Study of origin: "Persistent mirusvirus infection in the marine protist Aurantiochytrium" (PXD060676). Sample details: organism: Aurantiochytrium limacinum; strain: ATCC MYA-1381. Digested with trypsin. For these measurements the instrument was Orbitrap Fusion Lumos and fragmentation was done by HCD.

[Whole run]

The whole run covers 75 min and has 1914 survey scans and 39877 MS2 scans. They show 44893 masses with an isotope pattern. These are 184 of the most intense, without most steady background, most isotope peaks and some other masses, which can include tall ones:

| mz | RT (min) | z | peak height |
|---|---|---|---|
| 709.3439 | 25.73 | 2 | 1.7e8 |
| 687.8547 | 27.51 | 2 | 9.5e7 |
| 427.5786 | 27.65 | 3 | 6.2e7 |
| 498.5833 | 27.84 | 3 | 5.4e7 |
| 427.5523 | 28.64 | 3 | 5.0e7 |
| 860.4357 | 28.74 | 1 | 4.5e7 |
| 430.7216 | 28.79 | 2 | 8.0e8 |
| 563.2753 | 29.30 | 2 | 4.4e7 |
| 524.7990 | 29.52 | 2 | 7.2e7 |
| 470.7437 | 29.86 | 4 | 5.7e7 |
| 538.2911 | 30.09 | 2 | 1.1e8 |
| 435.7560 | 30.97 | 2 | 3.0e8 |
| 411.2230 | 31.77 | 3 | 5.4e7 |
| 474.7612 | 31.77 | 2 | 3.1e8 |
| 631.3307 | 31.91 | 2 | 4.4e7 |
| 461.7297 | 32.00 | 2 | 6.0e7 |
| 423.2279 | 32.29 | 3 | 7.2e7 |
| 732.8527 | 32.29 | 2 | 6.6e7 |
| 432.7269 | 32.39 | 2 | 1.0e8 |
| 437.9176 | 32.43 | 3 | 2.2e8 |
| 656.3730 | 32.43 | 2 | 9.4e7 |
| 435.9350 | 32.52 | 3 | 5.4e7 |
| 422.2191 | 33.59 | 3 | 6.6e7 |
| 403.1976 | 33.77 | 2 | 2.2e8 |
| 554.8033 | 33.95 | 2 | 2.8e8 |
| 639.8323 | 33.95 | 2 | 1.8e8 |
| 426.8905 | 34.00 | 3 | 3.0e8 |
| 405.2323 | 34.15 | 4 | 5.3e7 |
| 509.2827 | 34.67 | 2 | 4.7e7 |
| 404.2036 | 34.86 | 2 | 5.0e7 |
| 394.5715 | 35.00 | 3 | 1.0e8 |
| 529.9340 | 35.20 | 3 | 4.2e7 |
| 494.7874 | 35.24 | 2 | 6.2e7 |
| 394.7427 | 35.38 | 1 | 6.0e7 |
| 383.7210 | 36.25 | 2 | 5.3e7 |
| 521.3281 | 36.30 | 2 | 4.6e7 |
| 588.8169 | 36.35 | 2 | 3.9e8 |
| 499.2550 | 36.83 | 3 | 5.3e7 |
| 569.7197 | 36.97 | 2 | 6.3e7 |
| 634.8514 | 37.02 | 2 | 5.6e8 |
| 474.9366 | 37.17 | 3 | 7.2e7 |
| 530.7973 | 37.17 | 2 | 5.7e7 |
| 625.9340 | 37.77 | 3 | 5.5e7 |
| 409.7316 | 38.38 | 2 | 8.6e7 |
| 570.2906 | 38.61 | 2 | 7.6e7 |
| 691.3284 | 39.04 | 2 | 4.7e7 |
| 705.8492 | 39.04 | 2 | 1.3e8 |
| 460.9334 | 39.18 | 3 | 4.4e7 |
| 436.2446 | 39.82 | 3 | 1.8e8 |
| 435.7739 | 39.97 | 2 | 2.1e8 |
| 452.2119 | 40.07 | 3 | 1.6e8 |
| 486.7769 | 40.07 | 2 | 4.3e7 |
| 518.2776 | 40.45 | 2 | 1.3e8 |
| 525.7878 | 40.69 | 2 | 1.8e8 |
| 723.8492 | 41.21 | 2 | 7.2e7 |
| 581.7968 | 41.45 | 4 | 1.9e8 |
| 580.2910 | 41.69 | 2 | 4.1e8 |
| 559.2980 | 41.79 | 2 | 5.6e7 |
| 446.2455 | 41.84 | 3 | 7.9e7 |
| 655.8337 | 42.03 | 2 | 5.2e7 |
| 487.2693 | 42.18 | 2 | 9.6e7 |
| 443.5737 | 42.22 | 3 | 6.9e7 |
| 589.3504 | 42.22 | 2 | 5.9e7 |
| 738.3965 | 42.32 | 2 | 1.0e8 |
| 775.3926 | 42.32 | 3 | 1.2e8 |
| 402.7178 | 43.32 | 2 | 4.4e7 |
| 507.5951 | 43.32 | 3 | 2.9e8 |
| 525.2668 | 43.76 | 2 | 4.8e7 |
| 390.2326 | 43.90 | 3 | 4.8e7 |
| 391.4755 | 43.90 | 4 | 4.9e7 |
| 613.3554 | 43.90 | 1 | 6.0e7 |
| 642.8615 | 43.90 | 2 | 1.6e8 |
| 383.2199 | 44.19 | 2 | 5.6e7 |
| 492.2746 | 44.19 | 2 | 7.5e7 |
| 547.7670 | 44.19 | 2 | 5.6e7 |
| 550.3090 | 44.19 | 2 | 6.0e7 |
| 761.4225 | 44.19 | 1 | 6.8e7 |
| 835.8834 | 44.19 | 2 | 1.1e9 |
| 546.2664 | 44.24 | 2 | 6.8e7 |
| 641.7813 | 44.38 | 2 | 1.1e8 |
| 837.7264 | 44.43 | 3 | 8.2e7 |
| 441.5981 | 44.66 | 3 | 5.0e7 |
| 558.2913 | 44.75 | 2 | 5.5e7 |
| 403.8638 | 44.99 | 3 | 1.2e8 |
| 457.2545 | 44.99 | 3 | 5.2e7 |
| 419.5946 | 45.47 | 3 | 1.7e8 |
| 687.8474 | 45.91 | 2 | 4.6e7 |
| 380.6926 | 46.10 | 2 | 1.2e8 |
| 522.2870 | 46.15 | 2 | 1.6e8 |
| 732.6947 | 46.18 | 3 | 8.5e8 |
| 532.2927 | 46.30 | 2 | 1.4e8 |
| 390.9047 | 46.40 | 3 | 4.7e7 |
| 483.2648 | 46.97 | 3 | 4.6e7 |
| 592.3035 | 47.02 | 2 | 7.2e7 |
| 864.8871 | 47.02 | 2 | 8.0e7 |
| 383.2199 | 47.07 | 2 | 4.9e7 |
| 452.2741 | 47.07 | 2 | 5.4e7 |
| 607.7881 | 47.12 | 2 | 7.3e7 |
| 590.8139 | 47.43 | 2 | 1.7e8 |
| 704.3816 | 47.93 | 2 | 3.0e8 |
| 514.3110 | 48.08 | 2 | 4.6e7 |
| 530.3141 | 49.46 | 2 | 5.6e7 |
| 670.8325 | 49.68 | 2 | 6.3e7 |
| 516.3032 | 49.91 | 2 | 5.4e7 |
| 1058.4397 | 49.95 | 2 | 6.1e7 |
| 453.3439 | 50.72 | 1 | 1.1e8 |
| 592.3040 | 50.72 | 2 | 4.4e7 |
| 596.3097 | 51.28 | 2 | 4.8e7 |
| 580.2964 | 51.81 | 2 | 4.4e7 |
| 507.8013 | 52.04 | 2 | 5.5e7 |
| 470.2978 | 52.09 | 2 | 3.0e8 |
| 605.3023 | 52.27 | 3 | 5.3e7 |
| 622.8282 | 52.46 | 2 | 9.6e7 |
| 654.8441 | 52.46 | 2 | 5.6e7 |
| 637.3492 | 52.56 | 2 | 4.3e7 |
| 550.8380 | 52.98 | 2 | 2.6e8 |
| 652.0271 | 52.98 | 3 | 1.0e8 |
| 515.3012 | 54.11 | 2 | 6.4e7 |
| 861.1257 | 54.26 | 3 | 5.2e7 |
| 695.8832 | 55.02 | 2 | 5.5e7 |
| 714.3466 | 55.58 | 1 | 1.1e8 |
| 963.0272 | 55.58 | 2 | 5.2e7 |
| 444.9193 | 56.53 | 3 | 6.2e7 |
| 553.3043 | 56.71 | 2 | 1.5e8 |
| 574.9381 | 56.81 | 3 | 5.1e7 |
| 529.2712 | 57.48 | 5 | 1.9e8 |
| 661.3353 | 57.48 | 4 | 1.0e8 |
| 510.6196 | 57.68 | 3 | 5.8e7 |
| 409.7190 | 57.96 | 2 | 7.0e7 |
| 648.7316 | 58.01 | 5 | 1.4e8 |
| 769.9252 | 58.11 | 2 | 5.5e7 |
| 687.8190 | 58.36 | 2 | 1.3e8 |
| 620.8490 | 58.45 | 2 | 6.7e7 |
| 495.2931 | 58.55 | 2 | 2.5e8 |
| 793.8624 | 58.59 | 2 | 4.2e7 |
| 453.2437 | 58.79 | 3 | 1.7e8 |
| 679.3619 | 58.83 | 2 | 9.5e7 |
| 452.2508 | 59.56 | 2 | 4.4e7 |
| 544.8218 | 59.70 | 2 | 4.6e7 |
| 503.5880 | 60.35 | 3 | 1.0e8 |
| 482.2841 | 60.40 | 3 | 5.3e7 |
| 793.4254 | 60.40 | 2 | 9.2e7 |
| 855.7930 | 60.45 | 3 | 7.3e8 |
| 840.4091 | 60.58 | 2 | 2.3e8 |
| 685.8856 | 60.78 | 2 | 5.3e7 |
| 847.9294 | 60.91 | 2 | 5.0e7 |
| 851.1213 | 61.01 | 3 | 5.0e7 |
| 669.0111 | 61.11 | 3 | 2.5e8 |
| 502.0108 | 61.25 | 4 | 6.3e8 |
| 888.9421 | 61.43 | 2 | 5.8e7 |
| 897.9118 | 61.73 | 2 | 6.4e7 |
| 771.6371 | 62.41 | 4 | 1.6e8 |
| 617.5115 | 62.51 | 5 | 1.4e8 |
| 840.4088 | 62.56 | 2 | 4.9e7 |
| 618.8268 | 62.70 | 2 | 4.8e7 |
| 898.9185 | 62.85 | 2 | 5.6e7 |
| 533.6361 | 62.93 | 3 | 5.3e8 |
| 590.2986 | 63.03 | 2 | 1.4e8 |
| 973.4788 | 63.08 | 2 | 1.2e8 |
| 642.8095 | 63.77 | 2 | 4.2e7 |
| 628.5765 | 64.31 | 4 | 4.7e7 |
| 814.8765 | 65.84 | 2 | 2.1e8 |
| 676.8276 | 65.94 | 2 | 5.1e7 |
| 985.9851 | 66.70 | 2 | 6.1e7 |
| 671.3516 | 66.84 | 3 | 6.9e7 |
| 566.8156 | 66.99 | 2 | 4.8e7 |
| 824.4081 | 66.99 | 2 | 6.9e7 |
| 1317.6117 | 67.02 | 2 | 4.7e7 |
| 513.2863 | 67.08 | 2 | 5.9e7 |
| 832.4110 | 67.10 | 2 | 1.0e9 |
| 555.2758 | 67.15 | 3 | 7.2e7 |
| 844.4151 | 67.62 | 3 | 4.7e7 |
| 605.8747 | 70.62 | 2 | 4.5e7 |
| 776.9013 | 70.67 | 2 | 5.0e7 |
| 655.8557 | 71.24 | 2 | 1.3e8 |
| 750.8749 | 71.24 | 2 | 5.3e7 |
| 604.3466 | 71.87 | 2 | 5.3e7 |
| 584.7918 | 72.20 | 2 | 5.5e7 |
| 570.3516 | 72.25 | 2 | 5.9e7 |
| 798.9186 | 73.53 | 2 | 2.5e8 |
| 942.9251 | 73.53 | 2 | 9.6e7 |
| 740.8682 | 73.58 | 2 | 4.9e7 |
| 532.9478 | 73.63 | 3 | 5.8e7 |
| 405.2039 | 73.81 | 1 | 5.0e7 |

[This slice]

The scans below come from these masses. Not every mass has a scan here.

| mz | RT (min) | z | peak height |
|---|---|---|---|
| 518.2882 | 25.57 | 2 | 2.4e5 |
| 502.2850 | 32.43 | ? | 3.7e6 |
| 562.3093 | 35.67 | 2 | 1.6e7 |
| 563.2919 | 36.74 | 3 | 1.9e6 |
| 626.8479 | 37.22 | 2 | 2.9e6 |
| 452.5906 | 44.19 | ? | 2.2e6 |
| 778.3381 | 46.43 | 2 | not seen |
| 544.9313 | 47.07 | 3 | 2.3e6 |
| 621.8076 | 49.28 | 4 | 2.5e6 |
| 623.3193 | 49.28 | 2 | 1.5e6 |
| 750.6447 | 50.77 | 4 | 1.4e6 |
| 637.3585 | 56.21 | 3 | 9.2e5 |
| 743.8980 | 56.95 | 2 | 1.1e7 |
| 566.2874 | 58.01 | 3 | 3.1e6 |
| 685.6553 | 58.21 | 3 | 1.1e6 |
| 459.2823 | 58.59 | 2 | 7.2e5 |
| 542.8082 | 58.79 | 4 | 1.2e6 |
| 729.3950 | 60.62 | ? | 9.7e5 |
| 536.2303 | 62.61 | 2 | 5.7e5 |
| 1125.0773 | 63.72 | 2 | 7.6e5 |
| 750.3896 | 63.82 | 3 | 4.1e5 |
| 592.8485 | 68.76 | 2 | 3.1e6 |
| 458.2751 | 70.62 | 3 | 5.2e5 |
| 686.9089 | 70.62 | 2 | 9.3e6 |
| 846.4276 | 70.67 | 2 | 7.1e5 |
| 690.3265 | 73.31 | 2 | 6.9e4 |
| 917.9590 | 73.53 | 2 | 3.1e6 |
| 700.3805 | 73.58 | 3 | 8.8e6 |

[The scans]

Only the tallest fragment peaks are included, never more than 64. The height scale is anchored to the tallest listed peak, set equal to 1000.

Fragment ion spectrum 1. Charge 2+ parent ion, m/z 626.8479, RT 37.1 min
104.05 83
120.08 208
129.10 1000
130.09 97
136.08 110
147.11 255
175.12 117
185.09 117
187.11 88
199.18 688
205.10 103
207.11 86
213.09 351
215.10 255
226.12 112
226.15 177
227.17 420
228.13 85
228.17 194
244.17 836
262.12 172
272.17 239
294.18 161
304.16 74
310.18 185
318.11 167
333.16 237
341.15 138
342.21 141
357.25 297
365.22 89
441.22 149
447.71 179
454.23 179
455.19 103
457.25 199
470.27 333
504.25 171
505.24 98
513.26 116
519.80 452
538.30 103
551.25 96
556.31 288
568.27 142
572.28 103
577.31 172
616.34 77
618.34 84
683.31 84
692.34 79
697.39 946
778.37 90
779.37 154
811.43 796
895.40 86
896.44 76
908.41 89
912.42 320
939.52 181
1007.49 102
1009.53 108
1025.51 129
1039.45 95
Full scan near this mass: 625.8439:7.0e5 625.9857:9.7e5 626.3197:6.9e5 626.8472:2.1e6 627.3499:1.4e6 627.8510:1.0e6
Match: VDVKNPQDLPK
Confidence in the match: 99%
Annotation: y1-H2O (129.10) | y1-NH3 (130.09) | y1 (147.11) | a2 (187.11) | b2 (215.10) | y2-H2O (226.15) | y2 (244.17) | PQD internal (341.15) | VKN internal (342.21) | y3 (357.25) | PQDL internal (454.23) | NPQD internal (455.19) | y8++ (470.27) | y9++ (519.80) | b5-H2O (538.30) | b5 (556.31) | y10++ (577.31) | prec-NH3++ (618.34) | y6 (697.39) | y7 (811.43) | b8 (896.44) | y8 (939.52) | b9 (1009.53)

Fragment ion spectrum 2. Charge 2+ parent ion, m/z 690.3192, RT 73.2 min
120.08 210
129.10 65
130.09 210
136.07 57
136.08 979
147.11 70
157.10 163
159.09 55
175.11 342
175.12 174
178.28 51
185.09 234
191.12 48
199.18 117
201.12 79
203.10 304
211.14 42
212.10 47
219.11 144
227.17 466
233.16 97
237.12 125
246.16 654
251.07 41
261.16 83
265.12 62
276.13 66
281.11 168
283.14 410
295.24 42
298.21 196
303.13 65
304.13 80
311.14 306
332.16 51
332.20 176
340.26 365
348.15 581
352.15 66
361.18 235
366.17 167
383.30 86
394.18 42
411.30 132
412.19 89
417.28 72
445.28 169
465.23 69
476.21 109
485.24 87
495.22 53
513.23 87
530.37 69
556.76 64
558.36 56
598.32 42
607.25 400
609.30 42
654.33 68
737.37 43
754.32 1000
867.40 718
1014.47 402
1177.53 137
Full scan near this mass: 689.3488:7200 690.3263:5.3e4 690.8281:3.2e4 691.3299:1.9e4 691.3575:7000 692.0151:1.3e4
Match: TTYERESFTVM[Oxidation]
Confidence in the match: 65%
Annotation: F immonium (120.08) | Y immonium (136.08) | a2 (175.11) | b2-H2O (185.09) | y2-CH4SO (201.12) | b2 (203.10) | y2 (265.12) | b3-H2O (348.15) | b3 (366.17) | y4-H2O (495.22) | y4 (513.23) | b7 (867.40) | b8 (1014.47) | y9 (1177.53)

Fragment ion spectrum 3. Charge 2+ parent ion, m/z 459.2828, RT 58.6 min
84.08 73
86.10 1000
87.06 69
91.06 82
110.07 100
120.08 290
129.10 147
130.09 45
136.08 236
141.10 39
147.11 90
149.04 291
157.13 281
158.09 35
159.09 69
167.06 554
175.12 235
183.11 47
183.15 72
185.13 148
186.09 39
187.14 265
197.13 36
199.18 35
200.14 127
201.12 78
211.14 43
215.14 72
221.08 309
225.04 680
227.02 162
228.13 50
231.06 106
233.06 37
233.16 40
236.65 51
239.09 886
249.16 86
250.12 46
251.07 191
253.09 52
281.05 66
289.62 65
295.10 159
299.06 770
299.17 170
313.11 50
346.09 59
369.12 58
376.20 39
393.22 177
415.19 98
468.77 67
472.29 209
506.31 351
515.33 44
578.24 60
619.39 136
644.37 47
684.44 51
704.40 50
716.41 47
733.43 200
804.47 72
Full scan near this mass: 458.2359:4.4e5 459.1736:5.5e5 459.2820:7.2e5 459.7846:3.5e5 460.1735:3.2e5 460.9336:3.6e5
Match: LANILFAR
Confidence in the match: 99%
Annotation: L/I immonium (86.10) | N immonium (87.06) | F immonium (120.08) | a2 (157.13) | y1-NH3 (158.09) | y1 (175.12) | b2 (185.13) | b3 (299.17) | y3-NH3 (376.20) | y3 (393.22) | y4 (506.31) | y5 (619.39) | y6-NH3 (716.41) | y6 (733.43) | y7 (804.47)

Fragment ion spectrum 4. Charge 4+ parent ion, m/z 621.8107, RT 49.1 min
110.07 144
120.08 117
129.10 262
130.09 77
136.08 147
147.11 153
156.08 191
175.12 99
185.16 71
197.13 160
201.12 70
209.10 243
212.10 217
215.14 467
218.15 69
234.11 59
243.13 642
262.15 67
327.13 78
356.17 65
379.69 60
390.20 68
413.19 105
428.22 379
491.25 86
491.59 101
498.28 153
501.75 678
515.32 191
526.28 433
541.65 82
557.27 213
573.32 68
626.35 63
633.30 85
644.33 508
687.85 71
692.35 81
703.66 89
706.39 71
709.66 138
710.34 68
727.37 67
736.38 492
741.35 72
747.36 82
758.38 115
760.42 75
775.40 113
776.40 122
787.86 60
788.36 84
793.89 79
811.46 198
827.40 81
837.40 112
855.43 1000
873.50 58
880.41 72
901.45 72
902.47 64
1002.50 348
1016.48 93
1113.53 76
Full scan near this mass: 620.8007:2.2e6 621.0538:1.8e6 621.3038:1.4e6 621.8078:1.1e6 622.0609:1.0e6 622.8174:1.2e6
Match: no reliable match

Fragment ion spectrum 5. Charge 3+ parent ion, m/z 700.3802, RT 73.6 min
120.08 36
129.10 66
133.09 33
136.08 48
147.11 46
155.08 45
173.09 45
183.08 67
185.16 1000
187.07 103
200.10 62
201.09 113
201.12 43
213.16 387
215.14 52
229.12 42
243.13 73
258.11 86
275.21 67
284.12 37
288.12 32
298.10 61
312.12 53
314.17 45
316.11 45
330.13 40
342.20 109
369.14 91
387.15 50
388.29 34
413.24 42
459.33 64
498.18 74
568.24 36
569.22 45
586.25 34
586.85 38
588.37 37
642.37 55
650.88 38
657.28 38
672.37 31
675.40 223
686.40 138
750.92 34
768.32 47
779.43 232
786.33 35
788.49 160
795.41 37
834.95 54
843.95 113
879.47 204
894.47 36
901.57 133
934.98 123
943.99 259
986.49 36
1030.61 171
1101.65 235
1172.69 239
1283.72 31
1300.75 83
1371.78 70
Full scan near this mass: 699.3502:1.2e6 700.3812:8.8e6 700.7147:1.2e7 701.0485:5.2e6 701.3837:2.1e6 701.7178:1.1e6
Match: unknown

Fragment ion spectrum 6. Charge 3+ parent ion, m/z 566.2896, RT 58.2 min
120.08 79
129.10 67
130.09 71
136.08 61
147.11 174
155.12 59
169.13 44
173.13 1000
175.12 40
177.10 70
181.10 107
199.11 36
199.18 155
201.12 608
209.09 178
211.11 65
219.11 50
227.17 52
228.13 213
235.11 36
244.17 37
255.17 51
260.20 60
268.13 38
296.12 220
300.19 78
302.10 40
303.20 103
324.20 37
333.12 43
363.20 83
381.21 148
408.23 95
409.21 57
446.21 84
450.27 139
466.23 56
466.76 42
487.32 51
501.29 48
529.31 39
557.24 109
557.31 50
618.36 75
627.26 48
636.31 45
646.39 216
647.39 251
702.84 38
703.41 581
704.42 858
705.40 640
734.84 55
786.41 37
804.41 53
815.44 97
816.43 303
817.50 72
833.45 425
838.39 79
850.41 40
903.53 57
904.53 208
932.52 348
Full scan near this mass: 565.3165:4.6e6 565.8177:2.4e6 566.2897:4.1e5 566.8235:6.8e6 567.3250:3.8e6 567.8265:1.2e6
Match: ILADDFGLDVGEM[Oxidation]RK selected as M+2
Confidence in the match: 40%
Annotation: F immonium (120.08) | y1-H2O (129.10) | y1-NH3 (130.09) | y1 (147.11) | a2 (199.18) | b2 (227.17) | y5 (636.31) | y13-CH4SO++ (702.84) | y13++ (734.84) | y7-CH4SO (786.41) | y7 (850.41)

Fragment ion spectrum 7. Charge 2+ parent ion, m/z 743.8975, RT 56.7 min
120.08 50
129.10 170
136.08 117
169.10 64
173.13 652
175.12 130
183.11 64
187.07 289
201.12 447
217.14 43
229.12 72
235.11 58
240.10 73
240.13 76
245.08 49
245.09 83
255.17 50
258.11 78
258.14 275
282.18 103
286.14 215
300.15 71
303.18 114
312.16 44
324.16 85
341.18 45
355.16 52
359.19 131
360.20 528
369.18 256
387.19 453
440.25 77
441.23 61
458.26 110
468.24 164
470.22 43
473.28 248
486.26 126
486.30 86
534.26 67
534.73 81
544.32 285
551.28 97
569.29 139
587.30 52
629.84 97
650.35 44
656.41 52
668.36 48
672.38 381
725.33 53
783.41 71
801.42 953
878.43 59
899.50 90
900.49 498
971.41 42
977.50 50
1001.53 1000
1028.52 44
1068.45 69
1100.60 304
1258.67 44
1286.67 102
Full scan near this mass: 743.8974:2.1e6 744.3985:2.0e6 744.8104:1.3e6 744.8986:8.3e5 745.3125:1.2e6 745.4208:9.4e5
Match: SLGEVTVEQALGGAR
Confidence in the match: 99%
Annotation: a2 (173.13) | y1 (175.12) | b2-H2O (183.11) | GE internal (187.07) | b2 (201.12) | EV internal (229.12) | EQ-H2O internal (240.10) | b3-H2O (240.13) | EQ internal (258.11) | b3 (258.14) | GEV internal (286.14) | LGE internal (300.15) | y3 (303.18) | a4 (359.19) | y4 (360.20) | b4-H2O (369.18) | b4 (387.19) | a5 (458.26) | b5-H2O (468.24) | y5 (473.28) | b5 (486.26) | y6 (544.32) | b6-H2O (569.29) | b6 (587.30) | b7-H2O (668.36) | y7 (672.38) | y8-H2O (783.41) | y8 (801.42) | y9 (900.49) | y10 (1001.53) | y11 (1100.60) | y13 (1286.67)

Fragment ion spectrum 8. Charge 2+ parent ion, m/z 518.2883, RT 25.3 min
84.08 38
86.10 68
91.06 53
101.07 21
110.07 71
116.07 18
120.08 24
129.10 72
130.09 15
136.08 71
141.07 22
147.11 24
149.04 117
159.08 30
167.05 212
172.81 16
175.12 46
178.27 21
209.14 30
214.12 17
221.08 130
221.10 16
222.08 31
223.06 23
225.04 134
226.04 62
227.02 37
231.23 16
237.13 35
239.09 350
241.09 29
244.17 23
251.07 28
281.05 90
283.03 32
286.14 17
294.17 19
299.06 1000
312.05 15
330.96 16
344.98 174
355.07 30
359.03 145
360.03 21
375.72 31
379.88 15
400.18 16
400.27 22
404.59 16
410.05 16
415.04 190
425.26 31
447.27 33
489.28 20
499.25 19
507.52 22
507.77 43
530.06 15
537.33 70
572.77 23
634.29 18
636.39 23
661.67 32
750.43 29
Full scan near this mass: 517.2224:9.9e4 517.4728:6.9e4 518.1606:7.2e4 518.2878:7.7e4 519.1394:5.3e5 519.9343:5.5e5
Match: ADVNVHRPK
Confidence in the match: 90%
Annotation: K-NH3 immonium (84.08) | H immonium (110.07) | y1-H2O (129.10) | y1-NH3 (130.09) | y1 (147.11) | a2 (159.08) | y2 (244.17) | b3 (286.14) | y6++ (375.72) | b4 (400.18) | y3 (400.27) | y7++ (425.26) | b5 (499.25) | y4 (537.33) | y5 (636.39) | y6 (750.43)

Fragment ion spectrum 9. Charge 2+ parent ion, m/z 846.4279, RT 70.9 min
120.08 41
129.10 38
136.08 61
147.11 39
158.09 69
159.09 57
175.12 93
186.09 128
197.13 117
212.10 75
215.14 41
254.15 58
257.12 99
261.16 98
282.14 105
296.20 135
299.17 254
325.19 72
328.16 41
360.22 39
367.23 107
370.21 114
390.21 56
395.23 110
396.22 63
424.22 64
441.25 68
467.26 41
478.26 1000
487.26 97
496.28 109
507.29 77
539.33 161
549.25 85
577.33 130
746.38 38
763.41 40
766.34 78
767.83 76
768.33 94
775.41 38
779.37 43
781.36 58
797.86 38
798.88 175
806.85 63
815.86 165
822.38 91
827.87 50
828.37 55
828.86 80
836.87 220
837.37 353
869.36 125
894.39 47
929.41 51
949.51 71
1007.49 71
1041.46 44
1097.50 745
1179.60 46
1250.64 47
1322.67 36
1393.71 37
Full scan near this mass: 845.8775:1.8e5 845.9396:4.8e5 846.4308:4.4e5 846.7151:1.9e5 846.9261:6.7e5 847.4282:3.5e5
Match: [Gln->pyro-Glu]-QAVITVPAYFNDSQR
Confidence in the match: 99%
Annotation: F immonium (120.08) | Y immonium (136.08) | y1-NH3 (158.09) | y1 (175.12) | VP internal (197.13) | IT internal (215.14) | a3 (254.15) | b3 (282.14) | a4 (367.23) | y3 (390.21) | b4 (395.23) | b5-H2O (478.26) | b5 (496.28) | y9++ (549.25) | b6-H2O (577.33) | y13-H2O++ (746.38) | y6 (766.34) | y7 (929.41) | y9 (1097.50)

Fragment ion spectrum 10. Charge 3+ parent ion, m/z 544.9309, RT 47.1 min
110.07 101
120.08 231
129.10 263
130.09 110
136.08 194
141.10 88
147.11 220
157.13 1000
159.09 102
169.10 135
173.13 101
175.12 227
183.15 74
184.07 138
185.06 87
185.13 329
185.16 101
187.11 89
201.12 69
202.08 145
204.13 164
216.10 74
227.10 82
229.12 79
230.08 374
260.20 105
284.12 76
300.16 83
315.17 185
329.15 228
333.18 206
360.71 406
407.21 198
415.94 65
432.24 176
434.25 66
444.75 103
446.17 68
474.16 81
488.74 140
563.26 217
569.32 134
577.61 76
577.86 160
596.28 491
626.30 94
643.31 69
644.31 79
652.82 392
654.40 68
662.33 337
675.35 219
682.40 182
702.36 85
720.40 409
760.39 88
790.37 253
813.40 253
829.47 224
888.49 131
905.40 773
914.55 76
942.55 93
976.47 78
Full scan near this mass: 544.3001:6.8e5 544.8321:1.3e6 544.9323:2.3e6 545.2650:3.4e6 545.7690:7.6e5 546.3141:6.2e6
Match: no reliable match

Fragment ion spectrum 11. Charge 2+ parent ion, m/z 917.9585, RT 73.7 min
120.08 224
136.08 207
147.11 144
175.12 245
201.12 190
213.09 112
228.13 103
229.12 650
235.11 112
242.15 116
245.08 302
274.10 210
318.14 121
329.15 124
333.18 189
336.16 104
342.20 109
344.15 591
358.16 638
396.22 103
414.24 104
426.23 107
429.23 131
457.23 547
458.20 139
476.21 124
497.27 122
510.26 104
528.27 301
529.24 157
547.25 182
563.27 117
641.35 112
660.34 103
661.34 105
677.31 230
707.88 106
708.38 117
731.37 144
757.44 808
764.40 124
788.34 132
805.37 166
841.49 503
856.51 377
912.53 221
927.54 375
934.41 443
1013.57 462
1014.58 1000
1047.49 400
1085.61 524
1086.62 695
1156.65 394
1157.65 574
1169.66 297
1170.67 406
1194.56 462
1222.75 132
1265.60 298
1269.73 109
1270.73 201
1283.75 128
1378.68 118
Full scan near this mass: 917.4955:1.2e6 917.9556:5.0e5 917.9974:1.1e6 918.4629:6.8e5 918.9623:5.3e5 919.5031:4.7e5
Match: not identified

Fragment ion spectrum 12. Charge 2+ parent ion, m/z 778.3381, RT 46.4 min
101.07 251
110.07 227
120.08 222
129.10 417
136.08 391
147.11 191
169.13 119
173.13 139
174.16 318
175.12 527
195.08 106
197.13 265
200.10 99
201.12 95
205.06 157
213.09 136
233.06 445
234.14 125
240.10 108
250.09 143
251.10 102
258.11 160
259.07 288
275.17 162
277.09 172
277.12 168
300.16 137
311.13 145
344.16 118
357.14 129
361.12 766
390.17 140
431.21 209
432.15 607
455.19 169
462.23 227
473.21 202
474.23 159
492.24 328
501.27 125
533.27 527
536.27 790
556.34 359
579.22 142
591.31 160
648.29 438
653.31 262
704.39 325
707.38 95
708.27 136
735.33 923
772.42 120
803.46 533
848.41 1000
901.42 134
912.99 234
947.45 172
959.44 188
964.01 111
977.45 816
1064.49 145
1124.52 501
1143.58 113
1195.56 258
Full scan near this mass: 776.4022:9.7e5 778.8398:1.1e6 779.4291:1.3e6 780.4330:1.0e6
Match: CEQAFELSDASAER
Confidence in the match: 99%
Annotation: Q immonium (101.07) | F immonium (120.08) | LS-CO internal (173.13) | y1 (175.12) | QA internal (200.10) | LS internal (201.12) | a2 (205.06) | b2 (233.06) | EQ-H2O internal (240.10) | EQ internal (258.11) | FE internal (277.12) | b3 (361.12) | b4 (432.15) | y4 (462.23) | y5 (533.27) | b5 (579.22) | y6 (648.29) | y12-H2O++ (653.31) | b6 (708.27) | y7 (735.33) | y8 (848.41) | y9-H2O (959.44) | y9 (977.45) | y10 (1124.52) | y11 (1195.56)

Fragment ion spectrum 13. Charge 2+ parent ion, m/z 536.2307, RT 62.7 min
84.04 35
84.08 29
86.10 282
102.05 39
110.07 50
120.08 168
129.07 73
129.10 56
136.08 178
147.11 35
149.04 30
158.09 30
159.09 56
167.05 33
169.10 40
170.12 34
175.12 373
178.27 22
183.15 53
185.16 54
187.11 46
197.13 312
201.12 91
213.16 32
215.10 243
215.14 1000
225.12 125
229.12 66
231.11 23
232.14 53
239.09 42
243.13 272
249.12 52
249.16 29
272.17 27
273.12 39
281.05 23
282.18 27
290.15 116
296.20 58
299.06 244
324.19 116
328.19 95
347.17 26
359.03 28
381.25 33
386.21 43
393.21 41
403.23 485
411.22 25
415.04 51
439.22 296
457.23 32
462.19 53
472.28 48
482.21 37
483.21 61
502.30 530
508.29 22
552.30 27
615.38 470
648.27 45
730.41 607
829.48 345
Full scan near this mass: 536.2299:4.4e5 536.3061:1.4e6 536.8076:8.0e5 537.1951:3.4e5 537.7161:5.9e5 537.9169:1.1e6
Match: EFFWDDGR
Confidence in the match: 75%
Annotation: E-H2O immonium (84.04) | a1 (102.05) | F immonium (120.08) | y1-NH3 (158.09) | W immonium (159.09) | y1 (175.12) | y2 (232.14) | a2 (249.12) | y3 (347.17) | y4 (462.19) | y5 (648.27)

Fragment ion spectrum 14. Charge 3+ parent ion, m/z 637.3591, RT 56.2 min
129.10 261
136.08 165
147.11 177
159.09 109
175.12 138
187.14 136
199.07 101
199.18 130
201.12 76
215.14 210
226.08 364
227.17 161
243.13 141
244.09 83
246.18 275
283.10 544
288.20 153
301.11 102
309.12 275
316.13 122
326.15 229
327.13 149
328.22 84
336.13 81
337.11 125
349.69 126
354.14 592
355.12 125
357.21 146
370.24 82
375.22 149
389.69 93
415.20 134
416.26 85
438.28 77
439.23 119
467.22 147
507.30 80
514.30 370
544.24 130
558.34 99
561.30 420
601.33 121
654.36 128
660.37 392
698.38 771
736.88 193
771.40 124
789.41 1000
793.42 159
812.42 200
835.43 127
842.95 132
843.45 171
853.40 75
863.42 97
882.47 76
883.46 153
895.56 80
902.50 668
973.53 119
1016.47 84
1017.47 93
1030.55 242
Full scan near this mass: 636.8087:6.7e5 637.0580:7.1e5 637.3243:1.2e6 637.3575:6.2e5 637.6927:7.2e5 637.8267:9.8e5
Match: LKQPTLTLMANPSPELR selected as M+1
Confidence in the match: 99%
Annotation: y1 (175.12) | y2 (288.20) | y6++ (349.69) | b3 (370.24) | y4 (514.30) | y5 (601.33) | y6 (698.38) | y7 (812.42) | y8 (883.46) | b8 (895.56)

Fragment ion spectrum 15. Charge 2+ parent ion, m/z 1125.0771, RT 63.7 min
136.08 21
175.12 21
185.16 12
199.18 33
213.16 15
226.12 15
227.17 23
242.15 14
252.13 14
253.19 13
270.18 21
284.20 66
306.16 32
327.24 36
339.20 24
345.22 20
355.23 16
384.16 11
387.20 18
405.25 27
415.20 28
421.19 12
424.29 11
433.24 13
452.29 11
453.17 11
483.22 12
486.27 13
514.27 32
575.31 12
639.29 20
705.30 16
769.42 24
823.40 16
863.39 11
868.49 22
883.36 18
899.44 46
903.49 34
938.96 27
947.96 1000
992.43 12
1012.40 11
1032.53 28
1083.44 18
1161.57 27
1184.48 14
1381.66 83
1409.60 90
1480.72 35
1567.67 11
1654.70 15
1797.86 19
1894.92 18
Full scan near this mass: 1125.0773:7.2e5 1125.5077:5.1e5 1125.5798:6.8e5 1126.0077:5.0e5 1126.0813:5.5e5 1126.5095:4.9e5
Match: LIGAPPGYVGYEEGGTLTEAVR
Confidence in the match: 99%
Annotation: Y immonium (136.08) | y1 (175.12) | a2 (199.18) | GAP internal (226.12) | b2 (227.17) | IGA internal (242.15) | PPG internal (252.13) | b3 (284.20) | a4 (327.24) | IGAP internal (339.20) | y3 (345.22) | b4 (355.23) | PPGY internal (415.20) | a5 (424.29) | b5 (452.29) | YVGY internal (483.22) | PPGYV internal (514.27) | y5 (575.31) | b8 (769.42) | b9 (868.49) | y17++ (899.44) | y9 (903.49) | y18-H2O++ (938.96) | y18++ (947.96) | y10 (1032.53) | y11 (1161.57) | y13 (1381.66) | y14 (1480.72) | y17 (1797.86) | y18 (1894.92)

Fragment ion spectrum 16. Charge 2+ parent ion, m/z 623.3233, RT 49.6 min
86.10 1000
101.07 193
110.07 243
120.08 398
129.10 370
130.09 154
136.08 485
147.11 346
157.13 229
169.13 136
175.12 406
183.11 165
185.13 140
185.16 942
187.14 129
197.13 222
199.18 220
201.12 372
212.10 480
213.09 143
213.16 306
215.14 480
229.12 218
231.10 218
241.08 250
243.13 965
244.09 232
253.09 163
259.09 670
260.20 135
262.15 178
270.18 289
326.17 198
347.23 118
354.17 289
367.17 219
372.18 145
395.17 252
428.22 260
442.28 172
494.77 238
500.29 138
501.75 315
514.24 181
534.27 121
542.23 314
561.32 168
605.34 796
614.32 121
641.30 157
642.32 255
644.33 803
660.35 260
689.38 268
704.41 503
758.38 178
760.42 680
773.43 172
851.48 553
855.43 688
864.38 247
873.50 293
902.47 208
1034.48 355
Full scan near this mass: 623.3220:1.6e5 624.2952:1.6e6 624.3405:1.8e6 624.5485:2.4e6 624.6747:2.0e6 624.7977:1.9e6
Match: IEFPNPGVESR selected as M+1
Confidence in the match: 90%
Annotation: L/I immonium (86.10) | F immonium (120.08) | y1 (175.12) | a2 (215.14) | b2 (243.13) | y2 (262.15) | y8++ (428.22) | y9++ (501.75) | y6 (644.33) | y7 (758.38) | y8 (855.43)

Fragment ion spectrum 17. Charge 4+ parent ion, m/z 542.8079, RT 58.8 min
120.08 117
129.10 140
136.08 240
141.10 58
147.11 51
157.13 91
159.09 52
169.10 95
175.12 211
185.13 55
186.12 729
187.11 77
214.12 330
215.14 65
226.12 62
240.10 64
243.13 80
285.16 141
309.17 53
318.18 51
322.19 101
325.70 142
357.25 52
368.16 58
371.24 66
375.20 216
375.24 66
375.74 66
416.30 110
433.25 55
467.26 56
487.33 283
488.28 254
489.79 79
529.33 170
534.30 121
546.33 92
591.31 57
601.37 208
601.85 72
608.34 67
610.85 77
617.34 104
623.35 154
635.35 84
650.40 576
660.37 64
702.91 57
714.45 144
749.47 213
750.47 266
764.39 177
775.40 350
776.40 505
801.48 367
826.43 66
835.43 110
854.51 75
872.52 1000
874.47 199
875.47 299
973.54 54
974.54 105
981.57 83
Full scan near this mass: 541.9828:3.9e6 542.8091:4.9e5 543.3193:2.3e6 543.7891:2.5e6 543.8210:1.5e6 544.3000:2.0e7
Match: R[Methyl]LSYTEAIEILNKPEHLK
Confidence in the match: 85%
Annotation: y1-H2O (129.10) | Y immonium (136.08) | y1 (147.11) | b3++ (186.12) | b5-H2O++ (309.17) | b5++ (318.18) | b3 (371.24) | y7++ (433.25) | y8++ (489.79) | b4 (534.30) | y9++ (546.33) | y10-H2O++ (601.85) | y10++ (610.85) | b5-H2O (617.34) | y5 (623.35) | b5 (635.35) | y12++ (702.91) | b6 (764.39) | b7 (835.43)

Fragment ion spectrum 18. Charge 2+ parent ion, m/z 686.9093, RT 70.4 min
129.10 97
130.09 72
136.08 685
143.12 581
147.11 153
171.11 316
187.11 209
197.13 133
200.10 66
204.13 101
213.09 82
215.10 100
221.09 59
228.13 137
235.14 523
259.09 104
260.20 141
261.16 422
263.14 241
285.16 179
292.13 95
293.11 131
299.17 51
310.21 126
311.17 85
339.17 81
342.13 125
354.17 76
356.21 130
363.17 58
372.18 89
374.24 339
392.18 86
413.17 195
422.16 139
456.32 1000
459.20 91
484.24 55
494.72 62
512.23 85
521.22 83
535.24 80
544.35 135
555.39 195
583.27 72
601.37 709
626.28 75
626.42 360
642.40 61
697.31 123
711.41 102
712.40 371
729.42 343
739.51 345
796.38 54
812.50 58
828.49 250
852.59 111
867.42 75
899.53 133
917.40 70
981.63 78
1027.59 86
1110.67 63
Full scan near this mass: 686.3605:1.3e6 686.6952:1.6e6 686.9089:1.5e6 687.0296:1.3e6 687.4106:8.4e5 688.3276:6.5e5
Match: VYEELLAVPVIK
Confidence in the match: 99%
Annotation: y1-H2O (129.10) | y1-NH3 (130.09) | Y immonium (136.08) | y1 (147.11) | a2 (235.14) | y2 (260.20) | b2 (263.14) | PVI internal (310.21) | EEL-H2O internal (354.17) | EEL internal (372.18) | b3 (392.18) | YEE internal (422.16) | y4 (456.32) | b4 (521.22) | YEEL internal (535.24) | y5 (555.39) | y6 (626.42) | y7 (739.51) | y8 (852.59) | y9 (981.63) | y10 (1110.67)

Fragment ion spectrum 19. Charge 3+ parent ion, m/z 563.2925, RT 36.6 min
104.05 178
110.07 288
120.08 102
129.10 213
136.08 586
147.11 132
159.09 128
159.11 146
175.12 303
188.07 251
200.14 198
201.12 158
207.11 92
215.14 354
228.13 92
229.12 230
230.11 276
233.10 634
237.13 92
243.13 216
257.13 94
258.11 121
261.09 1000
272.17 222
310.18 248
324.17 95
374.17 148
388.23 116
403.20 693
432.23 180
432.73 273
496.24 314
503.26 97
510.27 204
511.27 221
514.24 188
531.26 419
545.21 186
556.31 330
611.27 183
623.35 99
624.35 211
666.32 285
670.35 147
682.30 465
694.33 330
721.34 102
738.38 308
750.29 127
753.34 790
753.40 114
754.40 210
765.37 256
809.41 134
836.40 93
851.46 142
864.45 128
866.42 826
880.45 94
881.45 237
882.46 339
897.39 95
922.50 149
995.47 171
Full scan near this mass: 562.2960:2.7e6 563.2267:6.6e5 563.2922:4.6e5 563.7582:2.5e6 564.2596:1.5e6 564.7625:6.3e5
Match: LLSHSEAIAAYQGGNR selected as M+1
Confidence in the match: 90%
Annotation: H immonium (110.07) | Y immonium (136.08) | y1 (175.12) | y4 (403.20) | y5-NH3 (514.24) | y5 (531.26) | y6 (694.33) | b7 (738.38) | y8 (836.40) | b8 (851.46) | b9 (922.50)

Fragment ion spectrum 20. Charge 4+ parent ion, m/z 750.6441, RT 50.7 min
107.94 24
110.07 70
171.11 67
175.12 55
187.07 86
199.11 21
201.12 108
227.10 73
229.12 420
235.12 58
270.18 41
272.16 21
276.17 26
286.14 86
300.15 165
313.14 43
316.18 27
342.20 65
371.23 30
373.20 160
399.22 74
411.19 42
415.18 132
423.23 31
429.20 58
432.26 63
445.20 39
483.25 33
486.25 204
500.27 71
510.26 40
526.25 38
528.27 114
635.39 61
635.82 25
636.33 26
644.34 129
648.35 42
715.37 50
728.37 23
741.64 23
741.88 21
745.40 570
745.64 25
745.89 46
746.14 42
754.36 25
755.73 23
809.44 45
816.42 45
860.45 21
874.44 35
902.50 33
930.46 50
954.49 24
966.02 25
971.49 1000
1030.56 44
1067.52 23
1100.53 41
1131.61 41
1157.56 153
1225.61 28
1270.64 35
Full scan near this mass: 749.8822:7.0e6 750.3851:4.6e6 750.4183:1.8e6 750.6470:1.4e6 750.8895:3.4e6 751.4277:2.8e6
Match: HPVSHEMALLQHPQIIVHNTAPDGSLR selected as M+2
Confidence in the match: 90%
Annotation: H immonium (110.07) | y1 (175.12) | b2 (235.12) | b3-H2O (316.18) | y4 (432.26) | b8++ (445.20) | y6 (644.34) | y7 (715.37) | prec-H2O++++ (745.64) | prec-NH3++++ (745.89) | prec-NH3++++ isotope (746.14) | y15++ (809.44) | y8 (816.42) | y9 (930.46) | b17++ (966.02) | y10 (1067.52) | b11-H2O (1225.61)

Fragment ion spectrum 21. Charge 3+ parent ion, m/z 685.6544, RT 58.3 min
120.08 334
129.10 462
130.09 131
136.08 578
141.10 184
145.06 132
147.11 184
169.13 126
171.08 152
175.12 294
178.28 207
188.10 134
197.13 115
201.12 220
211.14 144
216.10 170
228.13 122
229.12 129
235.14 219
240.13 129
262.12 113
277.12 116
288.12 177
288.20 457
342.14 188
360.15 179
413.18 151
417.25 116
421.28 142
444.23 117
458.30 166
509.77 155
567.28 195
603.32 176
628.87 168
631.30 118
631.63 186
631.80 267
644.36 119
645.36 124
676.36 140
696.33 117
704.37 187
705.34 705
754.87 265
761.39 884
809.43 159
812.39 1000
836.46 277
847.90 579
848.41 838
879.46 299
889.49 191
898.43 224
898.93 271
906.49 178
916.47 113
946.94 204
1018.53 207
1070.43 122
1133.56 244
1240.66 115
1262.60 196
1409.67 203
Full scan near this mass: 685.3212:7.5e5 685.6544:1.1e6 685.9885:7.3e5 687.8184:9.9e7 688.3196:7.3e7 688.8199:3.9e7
Match: GSNTADVFEDEKGTWELR selected as M+1
Confidence in the match: 99%
Annotation: F immonium (120.08) | b2 (145.06) | y1 (175.12) | NT-CO internal (188.10) | NT internal (216.10) | FE internal (277.12) | TAD internal (288.12) | y2 (288.20) | b4-H2O (342.14) | b4 (360.15) | b5-H2O (413.18) | y3 (417.25) | y8++ (509.77) | y9++ (567.28) | y4 (603.32) | y10++ (631.80) | y11-H2O++ (696.33) | y5 (704.37) | y11++ (705.34) | y12++ (754.87) | y6 (761.39) | y13++ (812.39) | y14++ (847.90) | y14++ isotope (848.41) | y7 (889.49) | y15++ (898.43) | y15++ isotope (898.93) | y16-NH3++ (946.94) | y8 (1018.53) | y9 (1133.56) | y10 (1262.60) | y11 (1409.67)

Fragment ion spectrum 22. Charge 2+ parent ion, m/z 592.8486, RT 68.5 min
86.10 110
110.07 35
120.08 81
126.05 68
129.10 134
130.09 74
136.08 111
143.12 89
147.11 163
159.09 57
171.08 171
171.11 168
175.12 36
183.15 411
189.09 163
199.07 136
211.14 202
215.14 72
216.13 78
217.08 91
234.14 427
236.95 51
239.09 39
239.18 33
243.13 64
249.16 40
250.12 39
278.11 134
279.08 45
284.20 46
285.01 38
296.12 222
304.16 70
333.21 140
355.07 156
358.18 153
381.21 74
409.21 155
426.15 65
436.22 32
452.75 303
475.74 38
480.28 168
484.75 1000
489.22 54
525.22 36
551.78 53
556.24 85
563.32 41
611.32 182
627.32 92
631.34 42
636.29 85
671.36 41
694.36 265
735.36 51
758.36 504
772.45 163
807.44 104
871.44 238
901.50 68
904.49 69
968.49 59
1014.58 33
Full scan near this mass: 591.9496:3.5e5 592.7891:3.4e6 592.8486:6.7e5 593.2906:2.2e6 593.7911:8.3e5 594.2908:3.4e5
Match: VALEGLDNILK
Confidence in the match: 75%
Annotation: L/I immonium (86.10) | y1-H2O (129.10) | y1-NH3 (130.09) | a2 (143.12) | y1 (147.11) | b2 (171.11) | b3 (284.20) | y7 (772.45) | y8 (901.50) | y9 (1014.58)

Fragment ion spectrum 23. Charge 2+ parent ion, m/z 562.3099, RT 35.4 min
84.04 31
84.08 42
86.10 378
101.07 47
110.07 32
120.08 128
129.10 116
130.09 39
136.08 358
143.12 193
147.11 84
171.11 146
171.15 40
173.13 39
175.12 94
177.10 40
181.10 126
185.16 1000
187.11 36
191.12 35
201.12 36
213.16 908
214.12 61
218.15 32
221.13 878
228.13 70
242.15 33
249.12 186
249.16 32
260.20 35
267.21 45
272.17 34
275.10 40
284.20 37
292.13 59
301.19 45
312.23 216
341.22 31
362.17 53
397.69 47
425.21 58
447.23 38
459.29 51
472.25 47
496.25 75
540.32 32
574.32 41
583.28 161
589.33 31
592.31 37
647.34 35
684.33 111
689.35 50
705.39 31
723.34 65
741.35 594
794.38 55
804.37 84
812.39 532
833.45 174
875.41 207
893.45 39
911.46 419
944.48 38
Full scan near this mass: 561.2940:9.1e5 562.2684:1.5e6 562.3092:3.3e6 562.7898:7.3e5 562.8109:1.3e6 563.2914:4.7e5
Match: LVVAGTSAYSR
Confidence in the match: 99%
Annotation: L/I immonium (86.10) | Y immonium (136.08) | VA-CO internal (143.12) | VA internal (171.11) | y1 (175.12) | a2 (185.16) | b2 (213.16) | VAG internal (228.13) | b3 (312.23) | y7-H2O++ (362.17) | y8-H2O++ (397.69) | y3 (425.21) | y9-H2O++ (447.23) | y4 (496.25) | y5 (583.28) | y6 (684.33) | y7-H2O (723.34) | y7 (741.35) | y8-H2O (794.38) | y8 (812.39) | y9-H2O (893.45) | y9 (911.46)

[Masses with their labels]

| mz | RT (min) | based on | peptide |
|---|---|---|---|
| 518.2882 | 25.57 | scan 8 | ADVNVHRPK |
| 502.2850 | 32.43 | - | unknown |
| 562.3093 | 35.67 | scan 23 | LVVAGTSAYSR |
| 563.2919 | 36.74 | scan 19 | LLSHSEAIAAYQGGNR selected as M+1 |
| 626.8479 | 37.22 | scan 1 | VDVKNPQDLPK |
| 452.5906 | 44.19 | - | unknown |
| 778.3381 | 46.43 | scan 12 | CEQAFELSDASAER |
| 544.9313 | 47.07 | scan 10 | unknown |
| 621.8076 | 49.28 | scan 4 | unknown |
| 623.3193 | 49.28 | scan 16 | IEFPNPGVESR selected as M+1 |
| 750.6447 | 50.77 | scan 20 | HPVSHEMALLQHPQIIVHNTAPDGSLR selected as M+2 |
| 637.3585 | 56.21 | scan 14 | LKQPTLTLMANPSPELR selected as M+1 |
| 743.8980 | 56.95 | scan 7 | SLGEVTVEQALGGAR |
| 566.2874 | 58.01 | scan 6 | ILADDFGLDVGEM[Oxidation]RK selected as M+2 (only a guess) |
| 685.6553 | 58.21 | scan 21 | GSNTADVFEDEKGTWELR selected as M+1 |
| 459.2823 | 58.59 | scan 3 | LANILFAR |
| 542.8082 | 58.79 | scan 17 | R[Methyl]LSYTEAIEILNKPEHLK |
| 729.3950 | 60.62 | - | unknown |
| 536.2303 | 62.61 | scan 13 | EFFWDDGR (uncertain) |
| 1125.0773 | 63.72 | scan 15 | LIGAPPGYVGYEEGGTLTEAVR |
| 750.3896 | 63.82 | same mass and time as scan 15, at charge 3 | LIGAPPGYVGYEEGGTLTEAVR |
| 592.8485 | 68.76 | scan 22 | VALEGLDNILK (uncertain) |
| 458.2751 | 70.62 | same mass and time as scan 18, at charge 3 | VYEELLAVPVIK |
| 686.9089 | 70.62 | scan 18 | VYEELLAVPVIK |
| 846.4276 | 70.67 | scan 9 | [Gln->pyro-Glu]-QAVITVPAYFNDSQR |
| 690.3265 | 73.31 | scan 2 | TTYERESFTVM[Oxidation] (uncertain) |
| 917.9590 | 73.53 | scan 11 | unknown |
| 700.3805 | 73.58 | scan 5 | unknown |